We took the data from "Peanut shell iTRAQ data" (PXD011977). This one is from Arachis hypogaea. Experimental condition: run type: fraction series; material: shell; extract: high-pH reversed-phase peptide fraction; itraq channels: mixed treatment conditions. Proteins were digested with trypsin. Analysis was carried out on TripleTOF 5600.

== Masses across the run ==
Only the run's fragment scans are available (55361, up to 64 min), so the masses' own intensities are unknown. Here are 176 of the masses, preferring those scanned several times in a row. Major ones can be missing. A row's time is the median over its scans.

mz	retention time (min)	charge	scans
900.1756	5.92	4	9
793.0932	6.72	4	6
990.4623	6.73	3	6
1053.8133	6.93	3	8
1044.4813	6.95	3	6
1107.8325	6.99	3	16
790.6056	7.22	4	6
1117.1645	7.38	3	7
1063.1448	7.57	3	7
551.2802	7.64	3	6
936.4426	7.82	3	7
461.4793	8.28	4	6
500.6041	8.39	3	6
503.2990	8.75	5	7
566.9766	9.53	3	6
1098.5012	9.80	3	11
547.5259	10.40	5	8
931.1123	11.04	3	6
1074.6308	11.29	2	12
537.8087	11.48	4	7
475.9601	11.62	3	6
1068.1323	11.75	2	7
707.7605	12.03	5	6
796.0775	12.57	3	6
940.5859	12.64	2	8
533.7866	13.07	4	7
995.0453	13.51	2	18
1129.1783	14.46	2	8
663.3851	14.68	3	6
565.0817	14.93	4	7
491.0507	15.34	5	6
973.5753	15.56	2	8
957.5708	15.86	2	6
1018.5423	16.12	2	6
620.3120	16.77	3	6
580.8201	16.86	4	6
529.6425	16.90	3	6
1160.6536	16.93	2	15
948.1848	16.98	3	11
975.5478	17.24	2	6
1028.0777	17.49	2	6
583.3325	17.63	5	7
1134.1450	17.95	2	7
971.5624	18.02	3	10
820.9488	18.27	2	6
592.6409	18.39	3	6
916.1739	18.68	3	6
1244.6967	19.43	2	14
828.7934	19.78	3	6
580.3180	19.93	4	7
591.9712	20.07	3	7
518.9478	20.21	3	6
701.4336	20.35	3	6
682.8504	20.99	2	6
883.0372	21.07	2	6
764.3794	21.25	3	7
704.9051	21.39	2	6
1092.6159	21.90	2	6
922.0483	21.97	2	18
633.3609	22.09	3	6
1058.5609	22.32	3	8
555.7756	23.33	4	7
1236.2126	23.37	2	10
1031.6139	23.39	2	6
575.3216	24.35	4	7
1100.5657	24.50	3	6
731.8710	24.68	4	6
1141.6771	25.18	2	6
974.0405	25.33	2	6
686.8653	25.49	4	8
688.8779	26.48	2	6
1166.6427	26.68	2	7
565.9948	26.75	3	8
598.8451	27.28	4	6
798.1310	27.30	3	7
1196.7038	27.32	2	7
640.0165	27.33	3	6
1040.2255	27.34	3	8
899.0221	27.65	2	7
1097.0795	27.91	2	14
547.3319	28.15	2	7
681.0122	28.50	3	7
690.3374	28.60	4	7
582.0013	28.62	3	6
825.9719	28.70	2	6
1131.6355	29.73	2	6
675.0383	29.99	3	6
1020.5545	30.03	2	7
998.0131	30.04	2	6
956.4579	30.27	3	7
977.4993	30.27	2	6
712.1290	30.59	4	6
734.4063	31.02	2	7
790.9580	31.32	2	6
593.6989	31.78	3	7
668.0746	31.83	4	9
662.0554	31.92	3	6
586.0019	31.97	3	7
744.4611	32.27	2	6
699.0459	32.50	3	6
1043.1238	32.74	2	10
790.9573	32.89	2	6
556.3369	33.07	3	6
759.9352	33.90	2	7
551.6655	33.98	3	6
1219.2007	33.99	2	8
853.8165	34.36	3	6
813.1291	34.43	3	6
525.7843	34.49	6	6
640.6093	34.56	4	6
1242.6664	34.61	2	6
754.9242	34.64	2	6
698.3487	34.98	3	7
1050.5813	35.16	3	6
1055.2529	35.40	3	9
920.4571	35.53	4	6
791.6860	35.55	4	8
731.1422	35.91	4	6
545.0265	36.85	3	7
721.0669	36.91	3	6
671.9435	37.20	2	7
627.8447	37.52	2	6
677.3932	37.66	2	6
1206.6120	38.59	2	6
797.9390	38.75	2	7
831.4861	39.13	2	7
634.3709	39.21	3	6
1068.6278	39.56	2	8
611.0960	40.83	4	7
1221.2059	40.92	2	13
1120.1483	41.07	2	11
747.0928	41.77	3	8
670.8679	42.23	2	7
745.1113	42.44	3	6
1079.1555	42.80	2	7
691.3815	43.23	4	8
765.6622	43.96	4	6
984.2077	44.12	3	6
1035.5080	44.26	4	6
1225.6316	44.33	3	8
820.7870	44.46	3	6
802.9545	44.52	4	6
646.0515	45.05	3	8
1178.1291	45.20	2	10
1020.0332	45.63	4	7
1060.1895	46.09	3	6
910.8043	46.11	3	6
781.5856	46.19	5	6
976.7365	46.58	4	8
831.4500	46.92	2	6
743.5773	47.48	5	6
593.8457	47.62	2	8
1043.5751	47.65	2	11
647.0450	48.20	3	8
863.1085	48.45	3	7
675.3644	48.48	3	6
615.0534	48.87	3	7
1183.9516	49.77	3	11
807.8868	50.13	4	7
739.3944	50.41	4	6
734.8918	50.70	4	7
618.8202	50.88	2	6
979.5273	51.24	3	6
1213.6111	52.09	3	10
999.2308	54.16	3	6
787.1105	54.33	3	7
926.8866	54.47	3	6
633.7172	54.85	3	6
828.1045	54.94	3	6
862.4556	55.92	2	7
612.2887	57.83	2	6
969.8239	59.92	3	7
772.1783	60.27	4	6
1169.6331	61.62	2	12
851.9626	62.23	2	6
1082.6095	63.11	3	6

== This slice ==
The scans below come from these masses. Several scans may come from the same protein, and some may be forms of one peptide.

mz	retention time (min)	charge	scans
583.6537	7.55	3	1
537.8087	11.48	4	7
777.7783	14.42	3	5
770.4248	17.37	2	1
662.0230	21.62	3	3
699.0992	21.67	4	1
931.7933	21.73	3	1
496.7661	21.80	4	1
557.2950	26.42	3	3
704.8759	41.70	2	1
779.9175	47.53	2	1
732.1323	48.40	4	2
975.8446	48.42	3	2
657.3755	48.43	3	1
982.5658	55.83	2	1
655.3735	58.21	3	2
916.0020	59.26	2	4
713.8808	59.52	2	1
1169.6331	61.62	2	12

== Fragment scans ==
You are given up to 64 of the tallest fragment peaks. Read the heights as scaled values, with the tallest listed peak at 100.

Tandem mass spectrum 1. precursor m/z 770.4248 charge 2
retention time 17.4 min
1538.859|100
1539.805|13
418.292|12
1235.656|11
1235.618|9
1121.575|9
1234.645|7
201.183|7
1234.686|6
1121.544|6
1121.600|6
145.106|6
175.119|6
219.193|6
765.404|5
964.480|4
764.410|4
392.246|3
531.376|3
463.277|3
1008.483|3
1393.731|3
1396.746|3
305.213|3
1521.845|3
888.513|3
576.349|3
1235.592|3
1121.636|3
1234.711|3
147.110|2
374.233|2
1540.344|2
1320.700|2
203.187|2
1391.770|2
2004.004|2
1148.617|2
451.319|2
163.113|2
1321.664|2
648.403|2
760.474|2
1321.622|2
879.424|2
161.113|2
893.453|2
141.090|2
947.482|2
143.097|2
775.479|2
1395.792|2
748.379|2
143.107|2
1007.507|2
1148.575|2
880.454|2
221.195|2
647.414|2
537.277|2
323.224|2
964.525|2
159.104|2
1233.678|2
Call: (itraq8)-SAIAIQSEFNR
P(correct): 0.90
Not ruled out: none found
Ions assigned:
1538.859|100 unknown
1539.805|13 unknown
418.292|12 unknown
1235.656|11 unknown
1235.618|9 unknown
1121.575|9 unknown
1234.645|7 b9-NH3
201.183|7 unknown
1234.686|6 unknown
1121.544|6 unknown
1121.600|6 unknown
145.106|6 unknown
175.119|6 y1
219.193|6 unknown
765.404|5 unknown
964.480|4 y8
764.410|4 unknown
392.246|3 b1
531.376|3 unknown
463.277|3 b2
1008.483|3 unknown
1393.731|3 unknown
1396.746|3 unknown
305.213|3 intact tag
1521.845|3 unknown
888.513|3 unknown
576.349|3 unknown
1235.592|3 unknown
1121.636|3 unknown
1234.711|3 unknown
147.110|2 unknown
374.233|2 unknown
1540.344|2 unknown
1320.700|2 unknown
203.187|2 unknown
1391.770|2 unknown
2004.004|2 unknown
1148.617|2 y10
451.319|2 unknown
163.113|2 unknown
1321.664|2 unknown
648.403|2 unknown
760.474|2 b5
1321.622|2 unknown
879.424|2 unknown
161.113|2 unknown
893.453|2 y7
141.090|2 unknown
947.482|2 unknown
143.097|2 unknown
775.479|2 unknown
1395.792|2 unknown
748.379|2 unknown
143.107|2 unknown
1007.507|2 unknown
1148.575|2 unknown
880.454|2 unknown
221.195|2 unknown
647.414|2 b4
537.277|2 unknown
323.224|2 unknown
964.525|2 unknown
159.104|2 unknown
1233.678|2 b9-H2O

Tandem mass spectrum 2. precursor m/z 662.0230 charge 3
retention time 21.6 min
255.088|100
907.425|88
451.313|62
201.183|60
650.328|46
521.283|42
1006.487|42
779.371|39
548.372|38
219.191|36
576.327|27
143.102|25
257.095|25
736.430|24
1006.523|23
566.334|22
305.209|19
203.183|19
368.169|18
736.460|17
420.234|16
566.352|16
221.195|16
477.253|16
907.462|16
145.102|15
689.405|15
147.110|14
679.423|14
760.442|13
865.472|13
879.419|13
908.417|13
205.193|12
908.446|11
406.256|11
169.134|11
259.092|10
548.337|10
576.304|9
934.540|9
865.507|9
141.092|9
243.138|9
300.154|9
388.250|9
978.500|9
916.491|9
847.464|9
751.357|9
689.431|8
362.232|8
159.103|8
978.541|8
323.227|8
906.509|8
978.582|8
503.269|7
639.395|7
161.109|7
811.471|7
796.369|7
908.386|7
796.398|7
Call: (itraq8)-TDEEQVIEGLDK(itraq8)
P(correct): 0.99
Not ruled out: none found
Ions assigned:
255.088|100 unknown
907.425|88 b5
451.313|62 y1
201.183|60 unknown
650.328|46 b3
521.283|42 b2
1006.487|42 b6
779.371|39 b4
548.372|38 unknown
219.191|36 unknown
576.327|27 unknown
143.102|25 unknown
257.095|25 unknown
736.430|24 unknown
1006.523|23 unknown
566.334|22 unknown
305.209|19 intact tag
203.183|19 unknown
368.169|18 unknown
736.460|17 y4
420.234|16 unknown
566.352|16 y2
221.195|16 unknown
477.253|16 unknown
907.462|16 unknown
145.102|15 unknown
689.405|15 unknown
147.110|14 unknown
679.423|14 y3
760.442|13 unknown
865.472|13 unknown
879.419|13 unknown
908.417|13 unknown
205.193|12 unknown
908.446|11 unknown
406.256|11 b1
169.134|11 unknown
259.092|10 unknown
548.337|10 y2-H2O
576.304|9 unknown
934.540|9 unknown
865.507|9 y5
141.092|9 unknown
243.138|9 unknown
300.154|9 internal-IEG
388.250|9 unknown
978.500|9 a6
916.491|9 unknown
847.464|9 unknown
751.357|9 unknown
689.431|8 unknown
362.232|8 unknown
159.103|8 unknown
978.541|8 unknown
323.227|8 unknown
906.509|8 unknown
978.582|8 y6
503.269|7 b2-H2O
639.395|7 unknown
161.109|7 unknown
811.471|7 unknown
796.369|7 unknown
908.386|7 unknown
796.398|7 unknown

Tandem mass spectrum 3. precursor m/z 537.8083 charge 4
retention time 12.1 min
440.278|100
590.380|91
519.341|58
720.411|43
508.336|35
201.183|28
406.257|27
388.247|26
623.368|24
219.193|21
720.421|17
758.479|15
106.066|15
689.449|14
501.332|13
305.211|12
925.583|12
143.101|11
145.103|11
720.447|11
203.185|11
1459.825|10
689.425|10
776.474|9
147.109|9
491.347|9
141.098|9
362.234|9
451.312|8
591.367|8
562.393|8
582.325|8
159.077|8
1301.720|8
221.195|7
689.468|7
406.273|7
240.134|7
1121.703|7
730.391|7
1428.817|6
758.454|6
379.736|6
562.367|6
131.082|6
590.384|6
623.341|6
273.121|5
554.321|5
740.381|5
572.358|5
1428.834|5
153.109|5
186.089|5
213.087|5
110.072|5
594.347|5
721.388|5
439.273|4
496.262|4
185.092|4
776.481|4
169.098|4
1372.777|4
Call: (itraq8)-TLSGGLQSPRAEVPK(itraq8)
P(correct): 0.90
Not ruled out: none found
Ions assigned:
440.278|100 unknown
590.380|91 unknown
519.341|58 b2
720.411|43 unknown
508.336|35 unknown
201.183|28 unknown
406.257|27 b1
388.247|26 unknown
623.368|24 unknown
219.193|21 unknown
720.421|17 b5
758.479|15 y4-H2O
106.066|15 unknown
689.449|14 unknown
501.332|13 b2-H2O
305.211|12 intact tag
925.583|12 unknown
143.101|11 unknown
145.103|11 unknown
720.447|11 unknown
203.185|11 unknown
1459.825|10 unknown
689.425|10 unknown
776.474|9 unknown
147.109|9 unknown
491.347|9 a2
141.098|9 unknown
362.234|9 unknown
451.312|8 y1
591.367|8 unknown
562.393|8 unknown
582.325|8 unknown
159.077|8 unknown
1301.720|8 b10
221.195|7 unknown
689.468|7 unknown
406.273|7 unknown
240.134|7 unknown
1121.703|7 unknown
730.391|7 unknown
1428.817|6 unknown
758.454|6 unknown
379.736|6 y4-H2O(2+)
562.367|6 unknown
131.082|6 unknown
590.384|6 unknown
623.341|6 unknown
273.121|5 unknown
554.321|5 unknown
740.381|5 unknown
572.358|5 unknown
1428.834|5 y10
153.109|5 unknown
186.089|5 unknown
213.087|5 unknown
110.072|5 unknown
594.347|5 y8(2+)
721.388|5 unknown
439.273|4 unknown
496.262|4 unknown
185.092|4 unknown
776.481|4 y4
169.098|4 unknown
1372.777|4 b11

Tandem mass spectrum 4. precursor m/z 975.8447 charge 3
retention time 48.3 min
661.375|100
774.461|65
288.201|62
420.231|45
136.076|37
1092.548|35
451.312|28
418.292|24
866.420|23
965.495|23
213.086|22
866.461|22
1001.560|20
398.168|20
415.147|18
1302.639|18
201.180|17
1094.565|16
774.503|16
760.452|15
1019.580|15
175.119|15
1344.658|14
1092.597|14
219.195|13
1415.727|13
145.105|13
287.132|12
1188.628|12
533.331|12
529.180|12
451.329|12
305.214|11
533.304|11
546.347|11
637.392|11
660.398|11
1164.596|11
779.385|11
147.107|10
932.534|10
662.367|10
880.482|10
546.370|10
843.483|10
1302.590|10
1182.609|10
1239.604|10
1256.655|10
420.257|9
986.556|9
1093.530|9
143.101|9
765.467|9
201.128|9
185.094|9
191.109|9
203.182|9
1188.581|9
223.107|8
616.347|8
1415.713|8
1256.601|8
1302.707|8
Call: (itraq8)-LQDLPDSDNISIAFPDDGAWK(itraq8)
P(correct): 0.99
Not ruled out: none found
Ions assigned:
661.375|100 b3
774.461|65 b4
288.201|62 unknown
420.231|45 unknown
136.076|37 unknown
1092.548|35 y7
451.312|28 y1
418.292|24 b1
866.420|23 unknown
965.495|23 unknown
213.086|22 unknown
866.461|22 unknown
1001.560|20 unknown
398.168|20 unknown
415.147|18 unknown
1302.639|18 b9
201.180|17 unknown
1094.565|16 unknown
774.503|16 unknown
760.452|15 unknown
1019.580|15 unknown
175.119|15 unknown
1344.658|14 unknown
1092.597|14 unknown
219.195|13 unknown
1415.727|13 b10
145.105|13 unknown
287.132|12 unknown
1188.628|12 b8
533.331|12 unknown
529.180|12 unknown
451.329|12 unknown
305.214|11 unknown
533.304|11 unknown
546.347|11 b2
637.392|11 y2
660.398|11 unknown
1164.596|11 unknown
779.385|11 unknown
147.107|10 unknown
932.534|10 unknown
662.367|10 unknown
880.482|10 y5
546.370|10 unknown
843.483|10 unknown
1302.590|10 unknown
1182.609|10 unknown
1239.604|10 y8
1256.655|10 unknown
420.257|9 unknown
986.556|9 b6
1093.530|9 unknown
143.101|9 unknown
765.467|9 y4
201.128|9 unknown
185.094|9 unknown
191.109|9 unknown
203.182|9 unknown
1188.581|9 unknown
223.107|8 unknown
616.347|8 unknown
1415.713|8 unknown
1256.601|8 unknown
1302.707|8 unknown

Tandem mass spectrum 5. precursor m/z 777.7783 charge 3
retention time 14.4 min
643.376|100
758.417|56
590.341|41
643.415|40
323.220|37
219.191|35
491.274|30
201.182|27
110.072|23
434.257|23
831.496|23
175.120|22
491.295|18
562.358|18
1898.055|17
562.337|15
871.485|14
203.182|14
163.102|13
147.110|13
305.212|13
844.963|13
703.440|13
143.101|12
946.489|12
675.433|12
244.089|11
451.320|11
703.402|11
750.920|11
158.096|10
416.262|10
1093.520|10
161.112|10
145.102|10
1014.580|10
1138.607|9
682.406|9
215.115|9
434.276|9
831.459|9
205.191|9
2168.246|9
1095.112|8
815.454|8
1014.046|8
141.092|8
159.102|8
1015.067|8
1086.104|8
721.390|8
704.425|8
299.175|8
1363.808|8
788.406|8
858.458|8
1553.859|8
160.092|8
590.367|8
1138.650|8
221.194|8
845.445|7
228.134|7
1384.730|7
Call: no reliable match

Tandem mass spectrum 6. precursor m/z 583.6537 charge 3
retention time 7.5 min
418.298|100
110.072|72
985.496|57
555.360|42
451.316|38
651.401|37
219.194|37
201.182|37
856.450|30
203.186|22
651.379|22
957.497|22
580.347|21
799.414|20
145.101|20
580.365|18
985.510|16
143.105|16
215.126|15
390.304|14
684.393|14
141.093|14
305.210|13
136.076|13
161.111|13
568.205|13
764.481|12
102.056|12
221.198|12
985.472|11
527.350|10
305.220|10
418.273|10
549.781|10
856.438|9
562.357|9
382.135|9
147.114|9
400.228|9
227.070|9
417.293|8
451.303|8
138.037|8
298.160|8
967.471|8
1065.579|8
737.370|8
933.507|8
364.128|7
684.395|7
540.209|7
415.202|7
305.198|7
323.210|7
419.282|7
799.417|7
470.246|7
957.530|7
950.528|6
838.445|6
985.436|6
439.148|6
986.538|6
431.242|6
Call: (itraq8)-IHEDGEIAEK(itraq8)
P(correct): 0.99
Not ruled out: none found
Ions assigned:
418.298|100 b1
110.072|72 imm H
985.496|57 b6
555.360|42 b2
451.316|38 y1
651.401|37 y3
219.194|37 unknown
201.182|37 unknown
856.450|30 b5
203.186|22 unknown
651.379|22 unknown
957.497|22 a6
580.347|21 unknown
799.414|20 unknown
145.101|20 unknown
580.365|18 y2
985.510|16 unknown
143.105|16 unknown
215.126|15 unknown
390.304|14 a1
684.393|14 unknown
141.093|14 unknown
305.210|13 unknown
136.076|13 unknown
161.111|13 unknown
568.205|13 unknown
764.481|12 y4
102.056|12 imm E
221.198|12 unknown
985.472|11 unknown
527.350|10 a2
305.220|10 unknown
418.273|10 unknown
549.781|10 b7(2+)
856.438|9 unknown
562.357|9 y2-H2O
382.135|9 internal-HED
147.114|9 unknown
400.228|9 unknown
227.070|9 unknown
417.293|8 unknown
451.303|8 unknown
138.037|8 unknown
298.160|8 unknown
967.471|8 b6-H2O
1065.579|8 y7
737.370|8 unknown
933.507|8 y6-NH3
364.128|7 internal-HED-H2O
684.395|7 b3
540.209|7 unknown
415.202|7 unknown
305.198|7 unknown
323.210|7 unknown
419.282|7 unknown
799.417|7 b4
470.246|7 unknown
957.530|7 unknown
950.528|6 y6
838.445|6 b5-H2O
985.436|6 unknown
439.148|6 unknown
986.538|6 unknown
431.242|6 unknown

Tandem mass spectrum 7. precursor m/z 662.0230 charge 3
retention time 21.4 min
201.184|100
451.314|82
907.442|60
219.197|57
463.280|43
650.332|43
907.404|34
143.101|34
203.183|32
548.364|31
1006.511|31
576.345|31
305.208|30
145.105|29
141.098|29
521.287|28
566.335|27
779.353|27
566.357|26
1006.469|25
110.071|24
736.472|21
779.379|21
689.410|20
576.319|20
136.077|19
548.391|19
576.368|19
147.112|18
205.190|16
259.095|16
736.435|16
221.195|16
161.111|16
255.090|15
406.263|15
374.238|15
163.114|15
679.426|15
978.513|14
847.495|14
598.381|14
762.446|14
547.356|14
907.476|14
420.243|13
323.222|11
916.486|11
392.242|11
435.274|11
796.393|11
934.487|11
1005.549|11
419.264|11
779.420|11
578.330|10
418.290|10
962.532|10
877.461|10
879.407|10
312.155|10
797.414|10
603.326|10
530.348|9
Same precursor as scan 2 and at about the same time. The peaks in common include scan 2's b1, b2, b3, b4, b5, y1 and y3.
Call: (itraq8)-TDEEQVIEGLDK(itraq8)
P(correct): 0.99
Not ruled out: none found
Ions assigned:
201.184|100 unknown
451.314|82 y1
907.442|60 b5
219.197|57 unknown
463.280|43 unknown
650.332|43 b3
907.404|34 unknown
143.101|34 unknown
203.183|32 unknown
548.364|31 unknown
1006.511|31 b6
576.345|31 unknown
305.208|30 unknown
145.105|29 unknown
141.098|29 unknown
521.287|28 b2
566.335|27 y2
779.353|27 unknown
566.357|26 unknown
1006.469|25 unknown
110.071|24 unknown
736.472|21 unknown
779.379|21 b4
689.410|20 unknown
576.319|20 unknown
136.077|19 unknown
548.391|19 unknown
576.368|19 unknown
147.112|18 unknown
205.190|16 unknown
259.095|16 unknown
736.435|16 unknown
221.195|16 unknown
161.111|16 unknown
255.090|15 unknown
406.263|15 b1
374.238|15 unknown
163.114|15 unknown
679.426|15 y3
978.513|14 a6
847.495|14 y5-H2O
598.381|14 unknown
762.446|14 unknown
547.356|14 unknown
907.476|14 unknown
420.243|13 unknown
323.222|11 unknown
916.486|11 unknown
392.242|11 unknown
435.274|11 unknown
796.393|11 unknown
934.487|11 unknown
1005.549|11 unknown
419.264|11 unknown
779.420|11 unknown
578.330|10 unknown
418.290|10 unknown
962.532|10 unknown
877.461|10 unknown
879.407|10 unknown
312.155|10 unknown
797.414|10 unknown
603.326|10 unknown
530.348|9 unknown

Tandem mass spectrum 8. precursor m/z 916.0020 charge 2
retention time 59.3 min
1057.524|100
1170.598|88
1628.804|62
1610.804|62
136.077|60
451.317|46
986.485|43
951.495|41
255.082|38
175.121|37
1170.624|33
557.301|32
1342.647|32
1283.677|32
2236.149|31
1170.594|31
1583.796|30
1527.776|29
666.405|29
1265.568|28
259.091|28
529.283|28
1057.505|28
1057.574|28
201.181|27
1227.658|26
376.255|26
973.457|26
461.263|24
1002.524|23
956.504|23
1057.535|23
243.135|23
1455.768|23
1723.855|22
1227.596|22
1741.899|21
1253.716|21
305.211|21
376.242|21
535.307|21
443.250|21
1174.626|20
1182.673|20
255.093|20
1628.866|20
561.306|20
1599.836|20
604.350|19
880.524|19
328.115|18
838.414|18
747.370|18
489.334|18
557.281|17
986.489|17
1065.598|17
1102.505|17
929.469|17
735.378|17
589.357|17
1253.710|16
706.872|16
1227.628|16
Call: (itraq8)-AIDYLLSSFENVR
P(correct): 0.99
Not ruled out: none found
Ions assigned:
1057.524|100 unknown
1170.598|88 unknown
1628.804|62 unknown
1610.804|62 unknown
136.077|60 imm Y
451.317|46 unknown
986.485|43 unknown
951.495|41 y8
255.082|38 unknown
175.121|37 y1
1170.624|33 unknown
557.301|32 unknown
1342.647|32 y11
1283.677|32 unknown
2236.149|31 unknown
1170.594|31 unknown
1583.796|30 unknown
1527.776|29 unknown
666.405|29 unknown
1265.568|28 unknown
259.091|28 unknown
529.283|28 unknown
1057.505|28 unknown
1057.574|28 unknown
201.181|27 unknown
1227.658|26 unknown
376.255|26 b1
973.457|26 unknown
461.263|24 unknown
1002.524|23 unknown
956.504|23 unknown
1057.535|23 unknown
243.135|23 unknown
1455.768|23 y12
1723.855|22 unknown
1227.596|22 unknown
1741.899|21 unknown
1253.716|21 unknown
305.211|21 unknown
376.242|21 unknown
535.307|21 unknown
443.250|21 unknown
1174.626|20 unknown
1182.673|20 unknown
255.093|20 unknown
1628.866|20 unknown
561.306|20 unknown
1599.836|20 unknown
604.350|19 b3
880.524|19 b5
328.115|18 unknown
838.414|18 y7
747.370|18 unknown
489.334|18 b2
557.281|17 unknown
986.489|17 unknown
1065.598|17 unknown
1102.505|17 unknown
929.469|17 unknown
735.378|17 unknown
589.357|17 unknown
1253.710|16 unknown
706.872|16 unknown
1227.628|16 y10

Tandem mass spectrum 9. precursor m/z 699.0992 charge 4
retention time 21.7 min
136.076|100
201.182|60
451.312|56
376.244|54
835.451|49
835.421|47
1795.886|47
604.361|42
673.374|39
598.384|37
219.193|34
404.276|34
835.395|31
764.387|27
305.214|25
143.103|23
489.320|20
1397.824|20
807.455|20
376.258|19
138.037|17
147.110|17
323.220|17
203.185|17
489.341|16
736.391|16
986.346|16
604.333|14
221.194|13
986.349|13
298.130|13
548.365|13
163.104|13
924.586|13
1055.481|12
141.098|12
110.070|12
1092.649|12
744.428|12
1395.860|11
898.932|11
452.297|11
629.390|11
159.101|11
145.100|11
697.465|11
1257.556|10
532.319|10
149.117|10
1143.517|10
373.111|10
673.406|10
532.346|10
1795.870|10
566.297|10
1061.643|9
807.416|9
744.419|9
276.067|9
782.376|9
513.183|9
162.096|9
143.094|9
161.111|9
Call: (itraq8)-AIDC(cam)AYPC(cam)DTTC(cam)HNLVFK(itraq8)
P(correct): 0.99
Not ruled out: none found
Ions assigned:
136.076|100 imm Y
201.182|60 unknown
451.312|56 y1
376.244|54 b1
835.451|49 unknown
835.421|47 b5
1795.886|47 unknown
604.361|42 b3
673.374|39 unknown
598.384|37 y2
219.193|34 unknown
404.276|34 unknown
835.395|31 unknown
764.387|27 b4
305.214|25 intact tag
143.103|23 unknown
489.320|20 unknown
1397.824|20 unknown
807.455|20 unknown
376.258|19 unknown
138.037|17 unknown
147.110|17 unknown
323.220|17 unknown
203.185|17 unknown
489.341|16 b2
736.391|16 a4
986.346|16 unknown
604.333|14 unknown
221.194|13 unknown
986.349|13 unknown
298.130|13 unknown
548.365|13 unknown
163.104|13 unknown
924.586|13 y5
1055.481|12 unknown
141.098|12 unknown
110.070|12 imm H
1092.649|12 unknown
744.428|12 unknown
1395.860|11 unknown
898.932|11 unknown
452.297|11 unknown
629.390|11 unknown
159.101|11 unknown
145.100|11 unknown
697.465|11 y3
1257.556|10 unknown
532.319|10 unknown
149.117|10 unknown
1143.517|10 unknown
373.111|10 unknown
673.406|10 unknown
532.346|10 unknown
1795.870|10 y12
566.297|10 unknown
1061.643|9 y6
807.416|9 unknown
744.419|9 unknown
276.067|9 unknown
782.376|9 unknown
513.183|9 internal-TC(cam)HN
162.096|9 unknown
143.094|9 unknown
161.111|9 unknown

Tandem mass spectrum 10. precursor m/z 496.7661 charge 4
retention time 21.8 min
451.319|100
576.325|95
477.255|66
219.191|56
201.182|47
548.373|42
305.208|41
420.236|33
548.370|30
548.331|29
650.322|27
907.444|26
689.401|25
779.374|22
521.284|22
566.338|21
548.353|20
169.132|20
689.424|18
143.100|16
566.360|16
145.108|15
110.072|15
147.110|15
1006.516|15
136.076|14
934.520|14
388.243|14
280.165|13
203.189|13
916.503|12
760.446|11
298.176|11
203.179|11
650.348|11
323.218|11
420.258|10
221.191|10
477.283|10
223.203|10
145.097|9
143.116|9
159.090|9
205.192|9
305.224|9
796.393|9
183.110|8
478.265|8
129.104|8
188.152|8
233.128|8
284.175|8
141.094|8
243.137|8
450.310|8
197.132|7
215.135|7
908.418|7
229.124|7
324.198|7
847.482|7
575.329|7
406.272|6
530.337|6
The same neutral mass as scan 2, at another charge and at about the same time. The peaks in common include scan 2's b2, b3, b4, b5, y1 and y2.
Call: (itraq8)-TDEEQVIEGLDK(itraq8)
P(correct): 0.99
Not ruled out: none found
Ions assigned:
451.319|100 y1
576.325|95 unknown
477.255|66 unknown
219.191|56 unknown
201.182|47 unknown
548.373|42 unknown
305.208|41 unknown
420.236|33 unknown
548.370|30 unknown
548.331|29 y2-H2O
650.322|27 b3
907.444|26 b5
689.401|25 unknown
779.374|22 b4
521.284|22 b2
566.338|21 y2
548.353|20 unknown
169.132|20 unknown
689.424|18 unknown
143.100|16 unknown
566.360|16 unknown
145.108|15 unknown
110.072|15 unknown
147.110|15 unknown
1006.516|15 b6
136.076|14 unknown
934.520|14 unknown
388.243|14 unknown
280.165|13 unknown
203.189|13 unknown
916.503|12 unknown
760.446|11 unknown
298.176|11 unknown
203.179|11 unknown
650.348|11 unknown
323.218|11 unknown
420.258|10 unknown
221.191|10 unknown
477.283|10 unknown
223.203|10 unknown
145.097|9 unknown
143.116|9 unknown
159.090|9 unknown
205.192|9 unknown
305.224|9 unknown
796.393|9 unknown
183.110|8 unknown
478.265|8 unknown
129.104|8 unknown
188.152|8 unknown
233.128|8 unknown
284.175|8 unknown
141.094|8 unknown
243.137|8 unknown
450.310|8 unknown
197.132|7 unknown
215.135|7 unknown
908.418|7 unknown
229.124|7 unknown
324.198|7 unknown
847.482|7 y5-H2O
575.329|7 unknown
406.272|6 unknown
530.337|6 unknown

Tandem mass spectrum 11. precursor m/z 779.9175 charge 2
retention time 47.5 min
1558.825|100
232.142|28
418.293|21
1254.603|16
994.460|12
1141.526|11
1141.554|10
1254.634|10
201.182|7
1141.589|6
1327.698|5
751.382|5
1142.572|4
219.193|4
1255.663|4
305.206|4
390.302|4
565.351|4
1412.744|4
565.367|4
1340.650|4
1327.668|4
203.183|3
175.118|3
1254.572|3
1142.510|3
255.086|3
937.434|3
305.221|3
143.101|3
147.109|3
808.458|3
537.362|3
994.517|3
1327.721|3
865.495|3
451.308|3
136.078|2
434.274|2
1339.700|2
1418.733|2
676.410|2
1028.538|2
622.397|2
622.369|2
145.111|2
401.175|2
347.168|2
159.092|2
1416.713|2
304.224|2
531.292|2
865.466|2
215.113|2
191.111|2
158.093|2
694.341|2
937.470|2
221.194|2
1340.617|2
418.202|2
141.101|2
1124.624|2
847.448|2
Call: (itraq8)-LFGWGYLADGR
P(correct): 0.99
Not ruled out: none found
Ions assigned:
1558.825|100 p
232.142|28 y2
418.293|21 b1
1254.603|16 unknown
994.460|12 y9
1141.526|11 unknown
1141.554|10 y10
1254.634|10 unknown
201.182|7 unknown
1141.589|6 unknown
1327.698|5 b9
751.382|5 y7
1142.572|4 unknown
219.193|4 unknown
1255.663|4 unknown
305.206|4 unknown
390.302|4 a1
565.351|4 unknown
1412.744|4 unknown
565.367|4 b2
1340.650|4 unknown
1327.668|4 unknown
203.183|3 unknown
175.118|3 y1
1254.572|3 unknown
1142.510|3 unknown
255.086|3 unknown
937.434|3 unknown
305.221|3 unknown
143.101|3 unknown
147.109|3 unknown
808.458|3 b4
537.362|3 a2
994.517|3 unknown
1327.721|3 unknown
865.495|3 b5
451.308|3 unknown
136.078|2 imm Y
434.274|2 unknown
1339.700|2 unknown
1418.733|2 unknown
676.410|2 unknown
1028.538|2 b6
622.397|2 b3
622.369|2 unknown
145.111|2 unknown
401.175|2 y4-NH3
347.168|2 y3
159.092|2 imm W
1416.713|2 unknown
304.224|2 unknown
531.292|2 y5
865.466|2 unknown
215.113|2 y2-NH3
191.111|2 unknown
158.093|2 y1-NH3
694.341|2 y6
937.470|2 y8
221.194|2 unknown
1340.617|2 unknown
418.202|2 y4
141.101|2 unknown
1124.624|2 unknown
847.448|2 unknown

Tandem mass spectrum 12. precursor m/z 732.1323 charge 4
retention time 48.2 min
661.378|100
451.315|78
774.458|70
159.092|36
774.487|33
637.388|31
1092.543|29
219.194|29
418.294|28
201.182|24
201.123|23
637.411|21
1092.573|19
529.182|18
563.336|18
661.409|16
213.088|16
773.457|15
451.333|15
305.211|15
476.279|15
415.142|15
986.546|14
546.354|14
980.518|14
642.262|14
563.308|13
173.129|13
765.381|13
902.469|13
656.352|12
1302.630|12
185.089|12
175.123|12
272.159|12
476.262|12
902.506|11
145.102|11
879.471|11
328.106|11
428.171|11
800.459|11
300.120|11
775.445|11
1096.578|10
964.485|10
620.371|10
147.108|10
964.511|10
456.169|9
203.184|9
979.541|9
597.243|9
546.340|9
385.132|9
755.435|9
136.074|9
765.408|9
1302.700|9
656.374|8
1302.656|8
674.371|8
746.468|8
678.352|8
Same neutral mass as scan 4, at another charge and at about the same time. Recurring here: that scan's b1, b2, b3, b4, b6, b9, y1 and y2.
Call: (itraq8)-LQDLPDSDNISIAFPDDGAWK(itraq8)
P(correct): 0.90
Not ruled out: none found
Ions assigned:
661.378|100 b3
451.315|78 y1
774.458|70 b4
159.092|36 imm W
774.487|33 unknown
637.388|31 y2
1092.543|29 unknown
219.194|29 unknown
418.294|28 b1
201.182|24 unknown
201.123|23 unknown
637.411|21 unknown
1092.573|19 y7
529.182|18 unknown
563.336|18 unknown
661.409|16 unknown
213.088|16 unknown
773.457|15 unknown
451.333|15 unknown
305.211|15 intact tag
476.279|15 unknown
415.142|15 internal-PDSD
986.546|14 b6
546.354|14 b2
980.518|14 unknown
642.262|14 unknown
563.308|13 unknown
173.129|13 unknown
765.381|13 unknown
902.469|13 unknown
656.352|12 unknown
1302.630|12 unknown
185.089|12 unknown
175.123|12 unknown
272.159|12 internal-SIA
476.262|12 unknown
902.506|11 unknown
145.102|11 unknown
879.471|11 unknown
328.106|11 unknown
428.171|11 unknown
800.459|11 unknown
300.120|11 unknown
775.445|11 unknown
1096.578|10 unknown
964.485|10 unknown
620.371|10 y2-NH3
147.108|10 unknown
964.511|10 unknown
456.169|9 internal-PDDGA
203.184|9 unknown
979.541|9 unknown
597.243|9 unknown
546.340|9 unknown
385.132|9 internal-PDDG
755.435|9 unknown
136.074|9 unknown
765.408|9 unknown
1302.700|9 unknown
656.374|8 unknown
1302.656|8 b9
674.371|8 unknown
746.468|8 a4
678.352|8 unknown

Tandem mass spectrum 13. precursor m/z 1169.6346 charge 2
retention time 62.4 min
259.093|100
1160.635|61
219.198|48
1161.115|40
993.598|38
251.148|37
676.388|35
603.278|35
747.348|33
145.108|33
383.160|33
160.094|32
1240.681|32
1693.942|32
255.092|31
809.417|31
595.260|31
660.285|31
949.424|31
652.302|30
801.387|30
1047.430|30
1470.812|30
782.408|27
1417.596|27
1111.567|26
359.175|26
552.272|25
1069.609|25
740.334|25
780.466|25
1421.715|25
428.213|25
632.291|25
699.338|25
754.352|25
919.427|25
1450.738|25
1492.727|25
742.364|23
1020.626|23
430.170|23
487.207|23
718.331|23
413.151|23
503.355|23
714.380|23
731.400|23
Call: none found

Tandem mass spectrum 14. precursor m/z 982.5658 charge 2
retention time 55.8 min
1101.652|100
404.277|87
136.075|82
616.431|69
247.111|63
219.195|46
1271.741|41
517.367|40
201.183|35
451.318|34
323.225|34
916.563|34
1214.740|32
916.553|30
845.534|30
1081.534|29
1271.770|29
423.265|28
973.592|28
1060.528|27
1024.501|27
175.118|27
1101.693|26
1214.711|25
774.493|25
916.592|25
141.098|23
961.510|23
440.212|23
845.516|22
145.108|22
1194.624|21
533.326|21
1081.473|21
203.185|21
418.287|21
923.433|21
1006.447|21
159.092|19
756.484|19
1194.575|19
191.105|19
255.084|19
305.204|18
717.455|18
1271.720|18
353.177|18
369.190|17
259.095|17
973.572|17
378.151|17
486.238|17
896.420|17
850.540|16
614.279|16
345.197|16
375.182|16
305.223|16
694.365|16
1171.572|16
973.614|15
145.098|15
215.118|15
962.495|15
Call: (itraq8)-VLVTGAAGQIGYALVPM
P(correct): 0.99
Not ruled out: none found
Ions assigned:
1101.652|100 b9
404.277|87 b1
136.075|82 imm Y
616.431|69 b3
247.111|63 y2
219.195|46 unknown
1271.741|41 unknown
517.367|40 b2
201.183|35 unknown
451.318|34 unknown
323.225|34 unknown
916.563|34 b7
1214.740|32 b10
916.553|30 unknown
845.534|30 b6
1081.534|29 unknown
1271.770|29 b11
423.265|28 unknown
973.592|28 b8
1060.528|27 unknown
1024.501|27 unknown
175.118|27 unknown
1101.693|26 unknown
1214.711|25 unknown
774.493|25 b5
916.592|25 unknown
141.098|23 unknown
961.510|23 unknown
440.212|23 unknown
845.516|22 unknown
145.108|22 unknown
1194.624|21 unknown
533.326|21 unknown
1081.473|21 unknown
203.185|21 unknown
418.287|21 unknown
923.433|21 unknown
1006.447|21 unknown
159.092|19 unknown
756.484|19 b5-H2O
1194.575|19 unknown
191.105|19 unknown
255.084|19 unknown
305.204|18 unknown
717.455|18 unknown
1271.720|18 unknown
353.177|18 unknown
369.190|17 unknown
259.095|17 unknown
973.572|17 p-H2O(2+)
378.151|17 unknown
486.238|17 unknown
896.420|17 unknown
850.540|16 unknown
614.279|16 unknown
345.197|16 unknown
375.182|16 unknown
305.223|16 unknown
694.365|16 unknown
1171.572|16 unknown
973.614|15 unknown
145.098|15 unknown
215.118|15 unknown
962.495|15 unknown

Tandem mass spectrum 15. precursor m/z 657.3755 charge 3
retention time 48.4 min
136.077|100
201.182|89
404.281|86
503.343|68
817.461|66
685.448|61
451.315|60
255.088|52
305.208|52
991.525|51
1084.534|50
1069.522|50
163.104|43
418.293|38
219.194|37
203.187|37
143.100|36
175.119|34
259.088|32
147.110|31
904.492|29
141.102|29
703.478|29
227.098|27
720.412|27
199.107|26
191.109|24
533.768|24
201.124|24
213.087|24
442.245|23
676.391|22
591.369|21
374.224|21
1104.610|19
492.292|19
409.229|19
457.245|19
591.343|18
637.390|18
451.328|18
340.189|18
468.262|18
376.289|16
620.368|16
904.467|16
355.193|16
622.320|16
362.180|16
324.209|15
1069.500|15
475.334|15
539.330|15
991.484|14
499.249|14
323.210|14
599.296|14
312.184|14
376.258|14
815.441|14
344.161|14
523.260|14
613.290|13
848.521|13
Call: (itraq8)-VVISYISSPEVGFLR
P(correct): 0.99
Not ruled out: none found
Ions assigned:
136.077|100 imm Y
201.182|89 unknown
404.281|86 b1
503.343|68 b2
817.461|66 y7
685.448|61 b4-H2O
451.315|60 unknown
255.088|52 unknown
305.208|52 unknown
991.525|51 y9
1084.534|50 unknown
1069.522|50 unknown
163.104|43 unknown
418.293|38 unknown
219.194|37 unknown
203.187|37 unknown
143.100|36 unknown
175.119|34 y1
259.088|32 unknown
147.110|31 unknown
904.492|29 y8
141.102|29 unknown
703.478|29 b4
227.098|27 unknown
720.412|27 y6
199.107|26 unknown
191.109|24 unknown
533.768|24 unknown
201.124|24 unknown
213.087|24 unknown
442.245|23 unknown
676.391|22 unknown
591.369|21 y5
374.224|21 unknown
1104.610|19 y10
492.292|19 y4
409.229|19 y7(2+)
457.245|19 unknown
591.343|18 unknown
637.390|18 unknown
451.328|18 unknown
340.189|18 unknown
468.262|18 unknown
376.289|16 a1
620.368|16 unknown
904.467|16 unknown
355.193|16 unknown
622.320|16 unknown
362.180|16 unknown
324.209|15 unknown
1069.500|15 unknown
475.334|15 unknown
539.330|15 unknown
991.484|14 unknown
499.249|14 unknown
323.210|14 unknown
599.296|14 unknown
312.184|14 unknown
376.258|14 unknown
815.441|14 unknown
344.161|14 unknown
523.260|14 unknown
613.290|13 unknown
848.521|13 b5-H2O

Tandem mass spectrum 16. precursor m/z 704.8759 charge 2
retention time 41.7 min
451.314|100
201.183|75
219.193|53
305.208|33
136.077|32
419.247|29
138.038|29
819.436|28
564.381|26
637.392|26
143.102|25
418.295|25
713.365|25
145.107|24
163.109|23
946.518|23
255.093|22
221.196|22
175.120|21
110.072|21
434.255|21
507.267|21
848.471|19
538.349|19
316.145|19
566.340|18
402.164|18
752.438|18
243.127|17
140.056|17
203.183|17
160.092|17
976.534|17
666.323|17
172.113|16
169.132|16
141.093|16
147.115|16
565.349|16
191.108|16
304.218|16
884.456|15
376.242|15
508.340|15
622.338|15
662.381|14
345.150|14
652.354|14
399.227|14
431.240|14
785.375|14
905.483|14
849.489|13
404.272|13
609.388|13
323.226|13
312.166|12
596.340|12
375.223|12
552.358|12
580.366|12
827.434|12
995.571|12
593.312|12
Call: no peptide assigned

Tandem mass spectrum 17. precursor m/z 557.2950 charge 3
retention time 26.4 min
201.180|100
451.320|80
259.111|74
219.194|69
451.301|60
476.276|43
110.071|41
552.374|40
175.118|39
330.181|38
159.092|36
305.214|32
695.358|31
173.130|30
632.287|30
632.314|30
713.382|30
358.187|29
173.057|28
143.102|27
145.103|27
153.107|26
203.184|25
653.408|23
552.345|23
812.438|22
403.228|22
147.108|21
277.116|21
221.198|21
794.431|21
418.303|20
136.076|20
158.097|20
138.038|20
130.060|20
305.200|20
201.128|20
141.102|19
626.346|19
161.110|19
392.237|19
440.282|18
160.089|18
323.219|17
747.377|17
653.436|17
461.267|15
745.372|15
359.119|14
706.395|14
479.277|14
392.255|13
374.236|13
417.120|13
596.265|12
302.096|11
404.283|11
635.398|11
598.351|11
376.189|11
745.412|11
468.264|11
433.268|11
Call: (itraq8)-SSFSVIIGGDEVR
P(correct): 0.99
Not ruled out: none found
Ions assigned:
201.180|100 unknown
451.320|80 unknown
259.111|74 unknown
219.194|69 unknown
451.301|60 unknown
476.276|43 unknown
110.071|41 unknown
552.374|40 unknown
175.118|39 y1
330.181|38 unknown
159.092|36 unknown
305.214|32 intact tag
695.358|31 b4-H2O
173.130|30 unknown
632.287|30 unknown
632.314|30 unknown
713.382|30 b4
358.187|29 unknown
173.057|28 unknown
143.102|27 unknown
145.103|27 unknown
153.107|26 unknown
203.184|25 unknown
653.408|23 unknown
552.345|23 unknown
812.438|22 b5
403.228|22 y3
147.108|21 unknown
277.116|21 unknown
221.198|21 unknown
794.431|21 b5-H2O
418.303|20 unknown
136.076|20 unknown
158.097|20 unknown
138.038|20 unknown
130.060|20 unknown
305.200|20 unknown
201.128|20 unknown
141.102|19 unknown
626.346|19 b3
161.110|19 unknown
392.237|19 b1
440.282|18 unknown
160.089|18 unknown
323.219|17 unknown
747.377|17 unknown
653.436|17 unknown
461.267|15 b2-H2O
745.372|15 y7
359.119|14 unknown
706.395|14 unknown
479.277|14 b2
392.255|13 unknown
374.236|13 unknown
417.120|13 unknown
596.265|12 unknown
302.096|11 unknown
404.283|11 unknown
635.398|11 unknown
598.351|11 a3
376.189|11 unknown
745.412|11 unknown
468.264|11 unknown
433.268|11 unknown

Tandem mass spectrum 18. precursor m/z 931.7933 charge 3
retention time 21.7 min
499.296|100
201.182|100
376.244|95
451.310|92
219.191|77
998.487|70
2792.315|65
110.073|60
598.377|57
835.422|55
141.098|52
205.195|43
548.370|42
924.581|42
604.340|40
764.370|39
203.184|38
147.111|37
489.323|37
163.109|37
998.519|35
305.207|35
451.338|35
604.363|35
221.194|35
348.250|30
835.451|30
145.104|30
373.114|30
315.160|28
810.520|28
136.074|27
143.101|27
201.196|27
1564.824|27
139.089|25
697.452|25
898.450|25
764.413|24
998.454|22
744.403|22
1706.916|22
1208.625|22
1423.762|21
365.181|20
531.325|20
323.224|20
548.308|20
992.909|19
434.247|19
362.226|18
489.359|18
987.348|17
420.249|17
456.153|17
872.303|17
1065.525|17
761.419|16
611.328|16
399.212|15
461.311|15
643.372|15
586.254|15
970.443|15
Same neutral mass as scan 9, in a different charge state and at about the same time. The peaks in common include that scan's b1, b3, b5, y1, y2, y3 and y5.
Call: (itraq8)-AIDC(cam)AYPC(cam)DTTC(cam)HNLVFK(itraq8)
P(correct): 0.99
Not ruled out: none found
Ions assigned:
499.296|100 unknown
201.182|100 unknown
376.244|95 b1
451.310|92 y1
219.191|77 unknown
998.487|70 b6
2792.315|65 unknown
110.073|60 imm H
598.377|57 y2
835.422|55 b5
141.098|52 unknown
205.195|43 unknown
548.370|42 unknown
924.581|42 y5
604.340|40 unknown
764.370|39 unknown
203.184|38 unknown
147.111|37 unknown
489.323|37 unknown
163.109|37 unknown
998.519|35 unknown
305.207|35 unknown
451.338|35 unknown
604.363|35 b3
221.194|35 unknown
348.250|30 a1
835.451|30 unknown
145.104|30 unknown
373.114|30 internal-PC(cam)D
315.160|28 unknown
810.520|28 unknown
136.074|27 imm Y
143.101|27 unknown
201.196|27 unknown
1564.824|27 unknown
139.089|25 unknown
697.452|25 y3
898.450|25 y12(2+)
764.413|24 unknown
998.454|22 unknown
744.403|22 unknown
1706.916|22 unknown
1208.625|22 unknown
1423.762|21 y9
365.181|20 unknown
531.325|20 y6(2+)
323.224|20 unknown
548.308|20 unknown
992.909|19 unknown
434.247|19 unknown
362.226|18 unknown
489.359|18 unknown
987.348|17 unknown
420.249|17 unknown
456.153|17 unknown
872.303|17 unknown
1065.525|17 unknown
761.419|16 unknown
611.328|16 y7(2+)
399.212|15 unknown
461.311|15 unknown
643.372|15 unknown
586.254|15 unknown
970.443|15 unknown

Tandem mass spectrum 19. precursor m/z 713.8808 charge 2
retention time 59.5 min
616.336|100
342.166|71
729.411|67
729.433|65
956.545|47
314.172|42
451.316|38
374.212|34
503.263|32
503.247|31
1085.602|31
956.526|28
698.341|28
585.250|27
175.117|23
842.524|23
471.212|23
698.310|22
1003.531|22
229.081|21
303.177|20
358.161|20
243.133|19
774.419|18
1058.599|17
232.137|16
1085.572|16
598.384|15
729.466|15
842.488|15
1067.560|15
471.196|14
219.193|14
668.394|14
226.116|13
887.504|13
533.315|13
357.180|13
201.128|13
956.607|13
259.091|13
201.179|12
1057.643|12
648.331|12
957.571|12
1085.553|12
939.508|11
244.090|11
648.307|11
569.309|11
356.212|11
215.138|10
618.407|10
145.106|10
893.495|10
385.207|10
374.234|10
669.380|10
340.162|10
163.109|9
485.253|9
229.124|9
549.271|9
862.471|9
Call: (ac)-ADLENLLLEAAGR
P(correct): 0.99
Not ruled out: none found
Ions assigned:
616.336|100 y6
342.166|71 b3
729.411|67 unknown
729.433|65 y7
956.545|47 y9
314.172|42 a3
451.316|38 unknown
374.212|34 y4
503.263|32 y5
503.247|31 unknown
1085.602|31 y10
956.526|28 unknown
698.341|28 b6
585.250|27 b5
175.117|23 y1
842.524|23 y8
471.212|23 b4
698.310|22 unknown
1003.531|22 unknown
229.081|21 b2
303.177|20 y3
358.161|20 internal-DLE
243.133|19 internal-LE
774.419|18 unknown
1058.599|17 unknown
232.137|16 y2
1085.572|16 unknown
598.384|15 unknown
729.466|15 unknown
842.488|15 unknown
1067.560|15 unknown
471.196|14 unknown
219.193|14 unknown
668.394|14 unknown
226.116|13 unknown
887.504|13 unknown
533.315|13 unknown
357.180|13 internal-LEN
201.128|13 unknown
956.607|13 unknown
259.091|13 unknown
201.179|12 unknown
1057.643|12 unknown
648.331|12 unknown
957.571|12 unknown
1085.553|12 unknown
939.508|11 y9-NH3
244.090|11 unknown
648.307|11 unknown
569.309|11 unknown
356.212|11 y7-H2O(2+)
215.138|10 internal-LE-CO
618.407|10 unknown
145.106|10 unknown
893.495|10 unknown
385.207|10 internal-LEAA
374.234|10 unknown
669.380|10 unknown
340.162|10 unknown
163.109|9 unknown
485.253|9 y5-H2O
229.124|9 unknown
549.271|9 unknown
862.471|9 unknown

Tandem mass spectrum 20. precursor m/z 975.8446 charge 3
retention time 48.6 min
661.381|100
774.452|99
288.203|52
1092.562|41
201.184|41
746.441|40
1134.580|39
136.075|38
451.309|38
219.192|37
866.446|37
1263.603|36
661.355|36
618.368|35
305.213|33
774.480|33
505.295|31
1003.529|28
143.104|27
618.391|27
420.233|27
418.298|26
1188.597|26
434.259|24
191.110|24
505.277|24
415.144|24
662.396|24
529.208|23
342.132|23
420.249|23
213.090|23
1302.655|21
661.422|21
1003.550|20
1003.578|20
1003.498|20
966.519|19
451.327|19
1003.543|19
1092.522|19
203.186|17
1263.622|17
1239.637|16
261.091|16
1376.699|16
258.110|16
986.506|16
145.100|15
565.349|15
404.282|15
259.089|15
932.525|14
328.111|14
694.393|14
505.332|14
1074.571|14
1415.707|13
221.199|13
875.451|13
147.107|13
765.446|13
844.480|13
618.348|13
Same precursor as scan 4 and at about the same time. Recurring here: that scan's b1, b3, b9, b10 and y7.
Call: (itraq8)-LQDLPDSDNISIAFPDDGAWK(itraq8)
P(correct): 0.90
Not ruled out: none found
Ions assigned:
661.381|100 b3
774.452|99 unknown
288.203|52 unknown
1092.562|41 y7
201.184|41 unknown
746.441|40 unknown
1134.580|39 unknown
136.075|38 unknown
451.309|38 unknown
219.192|37 unknown
866.446|37 unknown
1263.603|36 unknown
661.355|36 unknown
618.368|35 unknown
305.213|33 intact tag
774.480|33 b4
505.295|31 unknown
1003.529|28 unknown
143.104|27 unknown
618.391|27 unknown
420.233|27 unknown
418.298|26 b1
1188.597|26 b8
434.259|24 unknown
191.110|24 unknown
505.277|24 unknown
415.144|24 unknown
662.396|24 unknown
529.208|23 unknown
342.132|23 unknown
420.249|23 unknown
213.090|23 unknown
1302.655|21 b9
661.422|21 unknown
1003.550|20 unknown
1003.578|20 unknown
1003.498|20 unknown
966.519|19 unknown
451.327|19 unknown
1003.543|19 unknown
1092.522|19 unknown
203.186|17 unknown
1263.622|17 unknown
1239.637|16 y8
261.091|16 unknown
1376.699|16 unknown
258.110|16 unknown
986.506|16 unknown
145.100|15 unknown
565.349|15 unknown
404.282|15 unknown
259.089|15 unknown
932.525|14 unknown
328.111|14 unknown
694.393|14 unknown
505.332|14 unknown
1074.571|14 y7-H2O
1415.707|13 b10
221.199|13 unknown
875.451|13 unknown
147.107|13 unknown
765.446|13 y4
844.480|13 unknown
618.348|13 unknown
Probable second peptide in the scan: (itraq8)-EAIQEQMEIFLLQEQVEK(itraq8)N (3+, m/z 976.53): b2 505.30, b6 1003.54, b7 1134.58, b8 1263.62, b9 1376.70

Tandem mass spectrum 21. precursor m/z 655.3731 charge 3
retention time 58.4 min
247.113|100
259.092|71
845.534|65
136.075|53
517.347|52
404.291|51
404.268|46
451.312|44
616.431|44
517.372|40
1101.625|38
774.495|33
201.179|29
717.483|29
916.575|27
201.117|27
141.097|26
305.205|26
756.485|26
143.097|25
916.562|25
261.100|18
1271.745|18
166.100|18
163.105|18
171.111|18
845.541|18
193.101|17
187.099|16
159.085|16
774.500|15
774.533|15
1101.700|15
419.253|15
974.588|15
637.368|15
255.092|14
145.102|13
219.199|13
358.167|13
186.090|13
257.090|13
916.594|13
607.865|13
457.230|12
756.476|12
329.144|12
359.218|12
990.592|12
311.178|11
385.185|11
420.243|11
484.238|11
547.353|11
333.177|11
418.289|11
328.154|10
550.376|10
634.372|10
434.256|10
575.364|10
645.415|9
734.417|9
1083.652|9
Same neutral mass as scan 14, in a different charge state, but 3 min later. The peaks in common include that scan's b2, b3, b5, b6, b7, b11 and y2.
Call: (itraq8)-VLVTGAAGQIGYALVPM
P(correct): 0.99
Not ruled out: none found
Ions assigned:
247.113|100 y2
259.092|71 unknown
845.534|65 unknown
136.075|53 imm Y
517.347|52 unknown
404.291|51 unknown
404.268|46 unknown
451.312|44 unknown
616.431|44 b3
517.372|40 b2
1101.625|38 unknown
774.495|33 unknown
201.179|29 unknown
717.483|29 b4
916.575|27 b7
201.117|27 unknown
141.097|26 unknown
305.205|26 unknown
756.485|26 b5-H2O
143.097|25 unknown
916.562|25 unknown
261.100|18 unknown
1271.745|18 b11
166.100|18 unknown
163.105|18 unknown
171.111|18 unknown
845.541|18 b6
193.101|17 unknown
187.099|16 unknown
159.085|16 unknown
774.500|15 b5
774.533|15 unknown
1101.700|15 unknown
419.253|15 unknown
974.588|15 unknown
637.368|15 unknown
255.092|14 unknown
145.102|13 unknown
219.199|13 unknown
358.167|13 unknown
186.090|13 unknown
257.090|13 unknown
916.594|13 unknown
607.865|13 unknown
457.230|12 unknown
756.476|12 unknown
329.144|12 unknown
359.218|12 unknown
990.592|12 unknown
311.178|11 unknown
385.185|11 unknown
420.243|11 unknown
484.238|11 unknown
547.353|11 unknown
333.177|11 unknown
418.289|11 unknown
328.154|10 unknown
550.376|10 unknown
634.372|10 unknown
434.256|10 unknown
575.364|10 unknown
645.415|9 unknown
734.417|9 unknown
1083.652|9 b9-H2O

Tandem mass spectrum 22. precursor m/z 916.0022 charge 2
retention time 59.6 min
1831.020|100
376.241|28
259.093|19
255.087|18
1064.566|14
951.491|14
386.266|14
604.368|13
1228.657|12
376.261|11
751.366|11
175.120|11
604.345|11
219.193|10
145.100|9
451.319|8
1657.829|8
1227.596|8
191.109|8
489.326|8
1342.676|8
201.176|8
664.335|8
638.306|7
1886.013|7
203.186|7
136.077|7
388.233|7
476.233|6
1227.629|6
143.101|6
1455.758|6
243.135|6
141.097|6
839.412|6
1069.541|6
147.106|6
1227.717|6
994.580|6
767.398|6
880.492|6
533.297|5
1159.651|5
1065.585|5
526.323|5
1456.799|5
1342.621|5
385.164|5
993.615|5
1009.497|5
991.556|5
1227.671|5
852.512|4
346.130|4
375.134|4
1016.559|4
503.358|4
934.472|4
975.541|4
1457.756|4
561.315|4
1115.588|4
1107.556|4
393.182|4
The same precursor as scan 8 and at about the same time. Recurring here: scan 8's b2, y1, y8, y10, y11 and y12.
Call: (itraq8)-AIDYLLSSFENVR
P(correct): 0.99
Not ruled out: none found
Ions assigned:
1831.020|100 unknown
376.241|28 unknown
259.093|19 unknown
255.087|18 unknown
1064.566|14 y9
951.491|14 y8
386.266|14 unknown
604.368|13 b3
1228.657|12 unknown
376.261|11 unknown
751.366|11 y6
175.120|11 y1
604.345|11 unknown
219.193|10 unknown
145.100|9 unknown
451.319|8 unknown
1657.829|8 unknown
1227.596|8 unknown
191.109|8 unknown
489.326|8 b2
1342.676|8 y11
201.176|8 unknown
664.335|8 y5
638.306|7 unknown
1886.013|7 unknown
203.186|7 unknown
136.077|7 imm Y
388.233|7 y3
476.233|6 unknown
1227.629|6 y10
143.101|6 unknown
1455.758|6 y12
243.135|6 unknown
141.097|6 unknown
839.412|6 unknown
1069.541|6 unknown
147.106|6 unknown
1227.717|6 unknown
994.580|6 unknown
767.398|6 unknown
880.492|6 b5
533.297|5 unknown
1159.651|5 unknown
1065.585|5 unknown
526.323|5 unknown
1456.799|5 unknown
1342.621|5 unknown
385.164|5 unknown
993.615|5 unknown
1009.497|5 unknown
991.556|5 unknown
1227.671|5 unknown
852.512|4 a5
346.130|4 unknown
375.134|4 unknown
1016.559|4 unknown
503.358|4 unknown
934.472|4 y8-NH3
975.541|4 unknown
1457.756|4 unknown
561.315|4 unknown
1115.588|4 unknown
1107.556|4 unknown
393.182|4 unknown

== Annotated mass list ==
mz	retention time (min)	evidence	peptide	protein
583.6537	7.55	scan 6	(itraq8)-IHEDGEIAEK(itraq8)	riboflavin kinase (A0A445DRG8)
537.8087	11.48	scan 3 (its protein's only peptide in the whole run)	(itraq8)-TLSGGLQSPRAEVPK(itraq8)	IQ domain-containing protein (A0A445E7C0) (rests on one peptide)
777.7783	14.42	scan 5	no label	-
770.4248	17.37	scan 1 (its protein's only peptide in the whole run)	(itraq8)-SAIAIQSEFNR	t-SNARE coiled-coil homology domain-containing protein (A0A445C0I7) (rests on one peptide)
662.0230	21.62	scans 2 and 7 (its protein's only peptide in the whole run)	(itraq8)-TDEEQVIEGLDK(itraq8)	peptidylprolyl isomerase (A0A445BN90) (rests on one peptide)
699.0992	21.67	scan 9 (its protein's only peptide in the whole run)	(itraq8)-AIDC(cam)AYPC(cam)DTTC(cam)HNLVFK(itraq8)	Pectin acetylesterase (A0A445CMY2) (rests on one peptide)
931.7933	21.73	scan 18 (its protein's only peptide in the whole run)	(itraq8)-AIDC(cam)AYPC(cam)DTTC(cam)HNLVFK(itraq8)	Pectin acetylesterase (A0A445CMY2) (rests on one peptide)
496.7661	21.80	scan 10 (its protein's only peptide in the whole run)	(itraq8)-TDEEQVIEGLDK(itraq8)	peptidylprolyl isomerase (A0A445BN90) (rests on one peptide)
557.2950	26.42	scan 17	(itraq8)-SSFSVIIGGDEVR	riboflavin kinase (A0A445DRG8)
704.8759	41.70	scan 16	no label	-
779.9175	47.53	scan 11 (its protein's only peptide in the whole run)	(itraq8)-LFGWGYLADGR	RCC1-like domain-containing protein (A0A444WRX0) (rests on one peptide)
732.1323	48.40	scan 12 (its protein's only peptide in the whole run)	(itraq8)-LQDLPDSDNISIAFPDDGAWK(itraq8)	ribose-phosphate diphosphokinase (A0A444Z755) (rests on one peptide)
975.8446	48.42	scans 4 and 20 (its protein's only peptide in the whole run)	(itraq8)-LQDLPDSDNISIAFPDDGAWK(itraq8)	ribose-phosphate diphosphokinase (A0A444Z755) (rests on one peptide)
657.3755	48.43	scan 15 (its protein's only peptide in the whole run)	(itraq8)-VVISYISSPEVGFLR	glycerophosphodiester phosphodiesterase (A0A445DYK5) (rests on one peptide)
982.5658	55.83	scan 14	(itraq8)-VLVTGAAGQIGYALVPM	malate dehydrogenase (A0A444XPX7)
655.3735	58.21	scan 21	(itraq8)-VLVTGAAGQIGYALVPM	malate dehydrogenase (A0A444XPX7)
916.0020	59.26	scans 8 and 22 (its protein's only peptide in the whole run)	(itraq8)-AIDYLLSSFENVR	DUF7903 domain-containing protein (A0A445AMH8) (rests on one peptide)
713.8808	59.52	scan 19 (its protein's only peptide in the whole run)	(ac)-ADLENLLLEAAGR	Plus3 domain-containing protein (A0A445CPV4) (rests on one peptide)
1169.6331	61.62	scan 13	no label	-

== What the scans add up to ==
- Scans 6 and 17: 2 peptides of riboflavin kinase (Ahy_A03g011695, A0A445DRG8). These scans cover residues 212-224 and 429-438 of its 457 residues.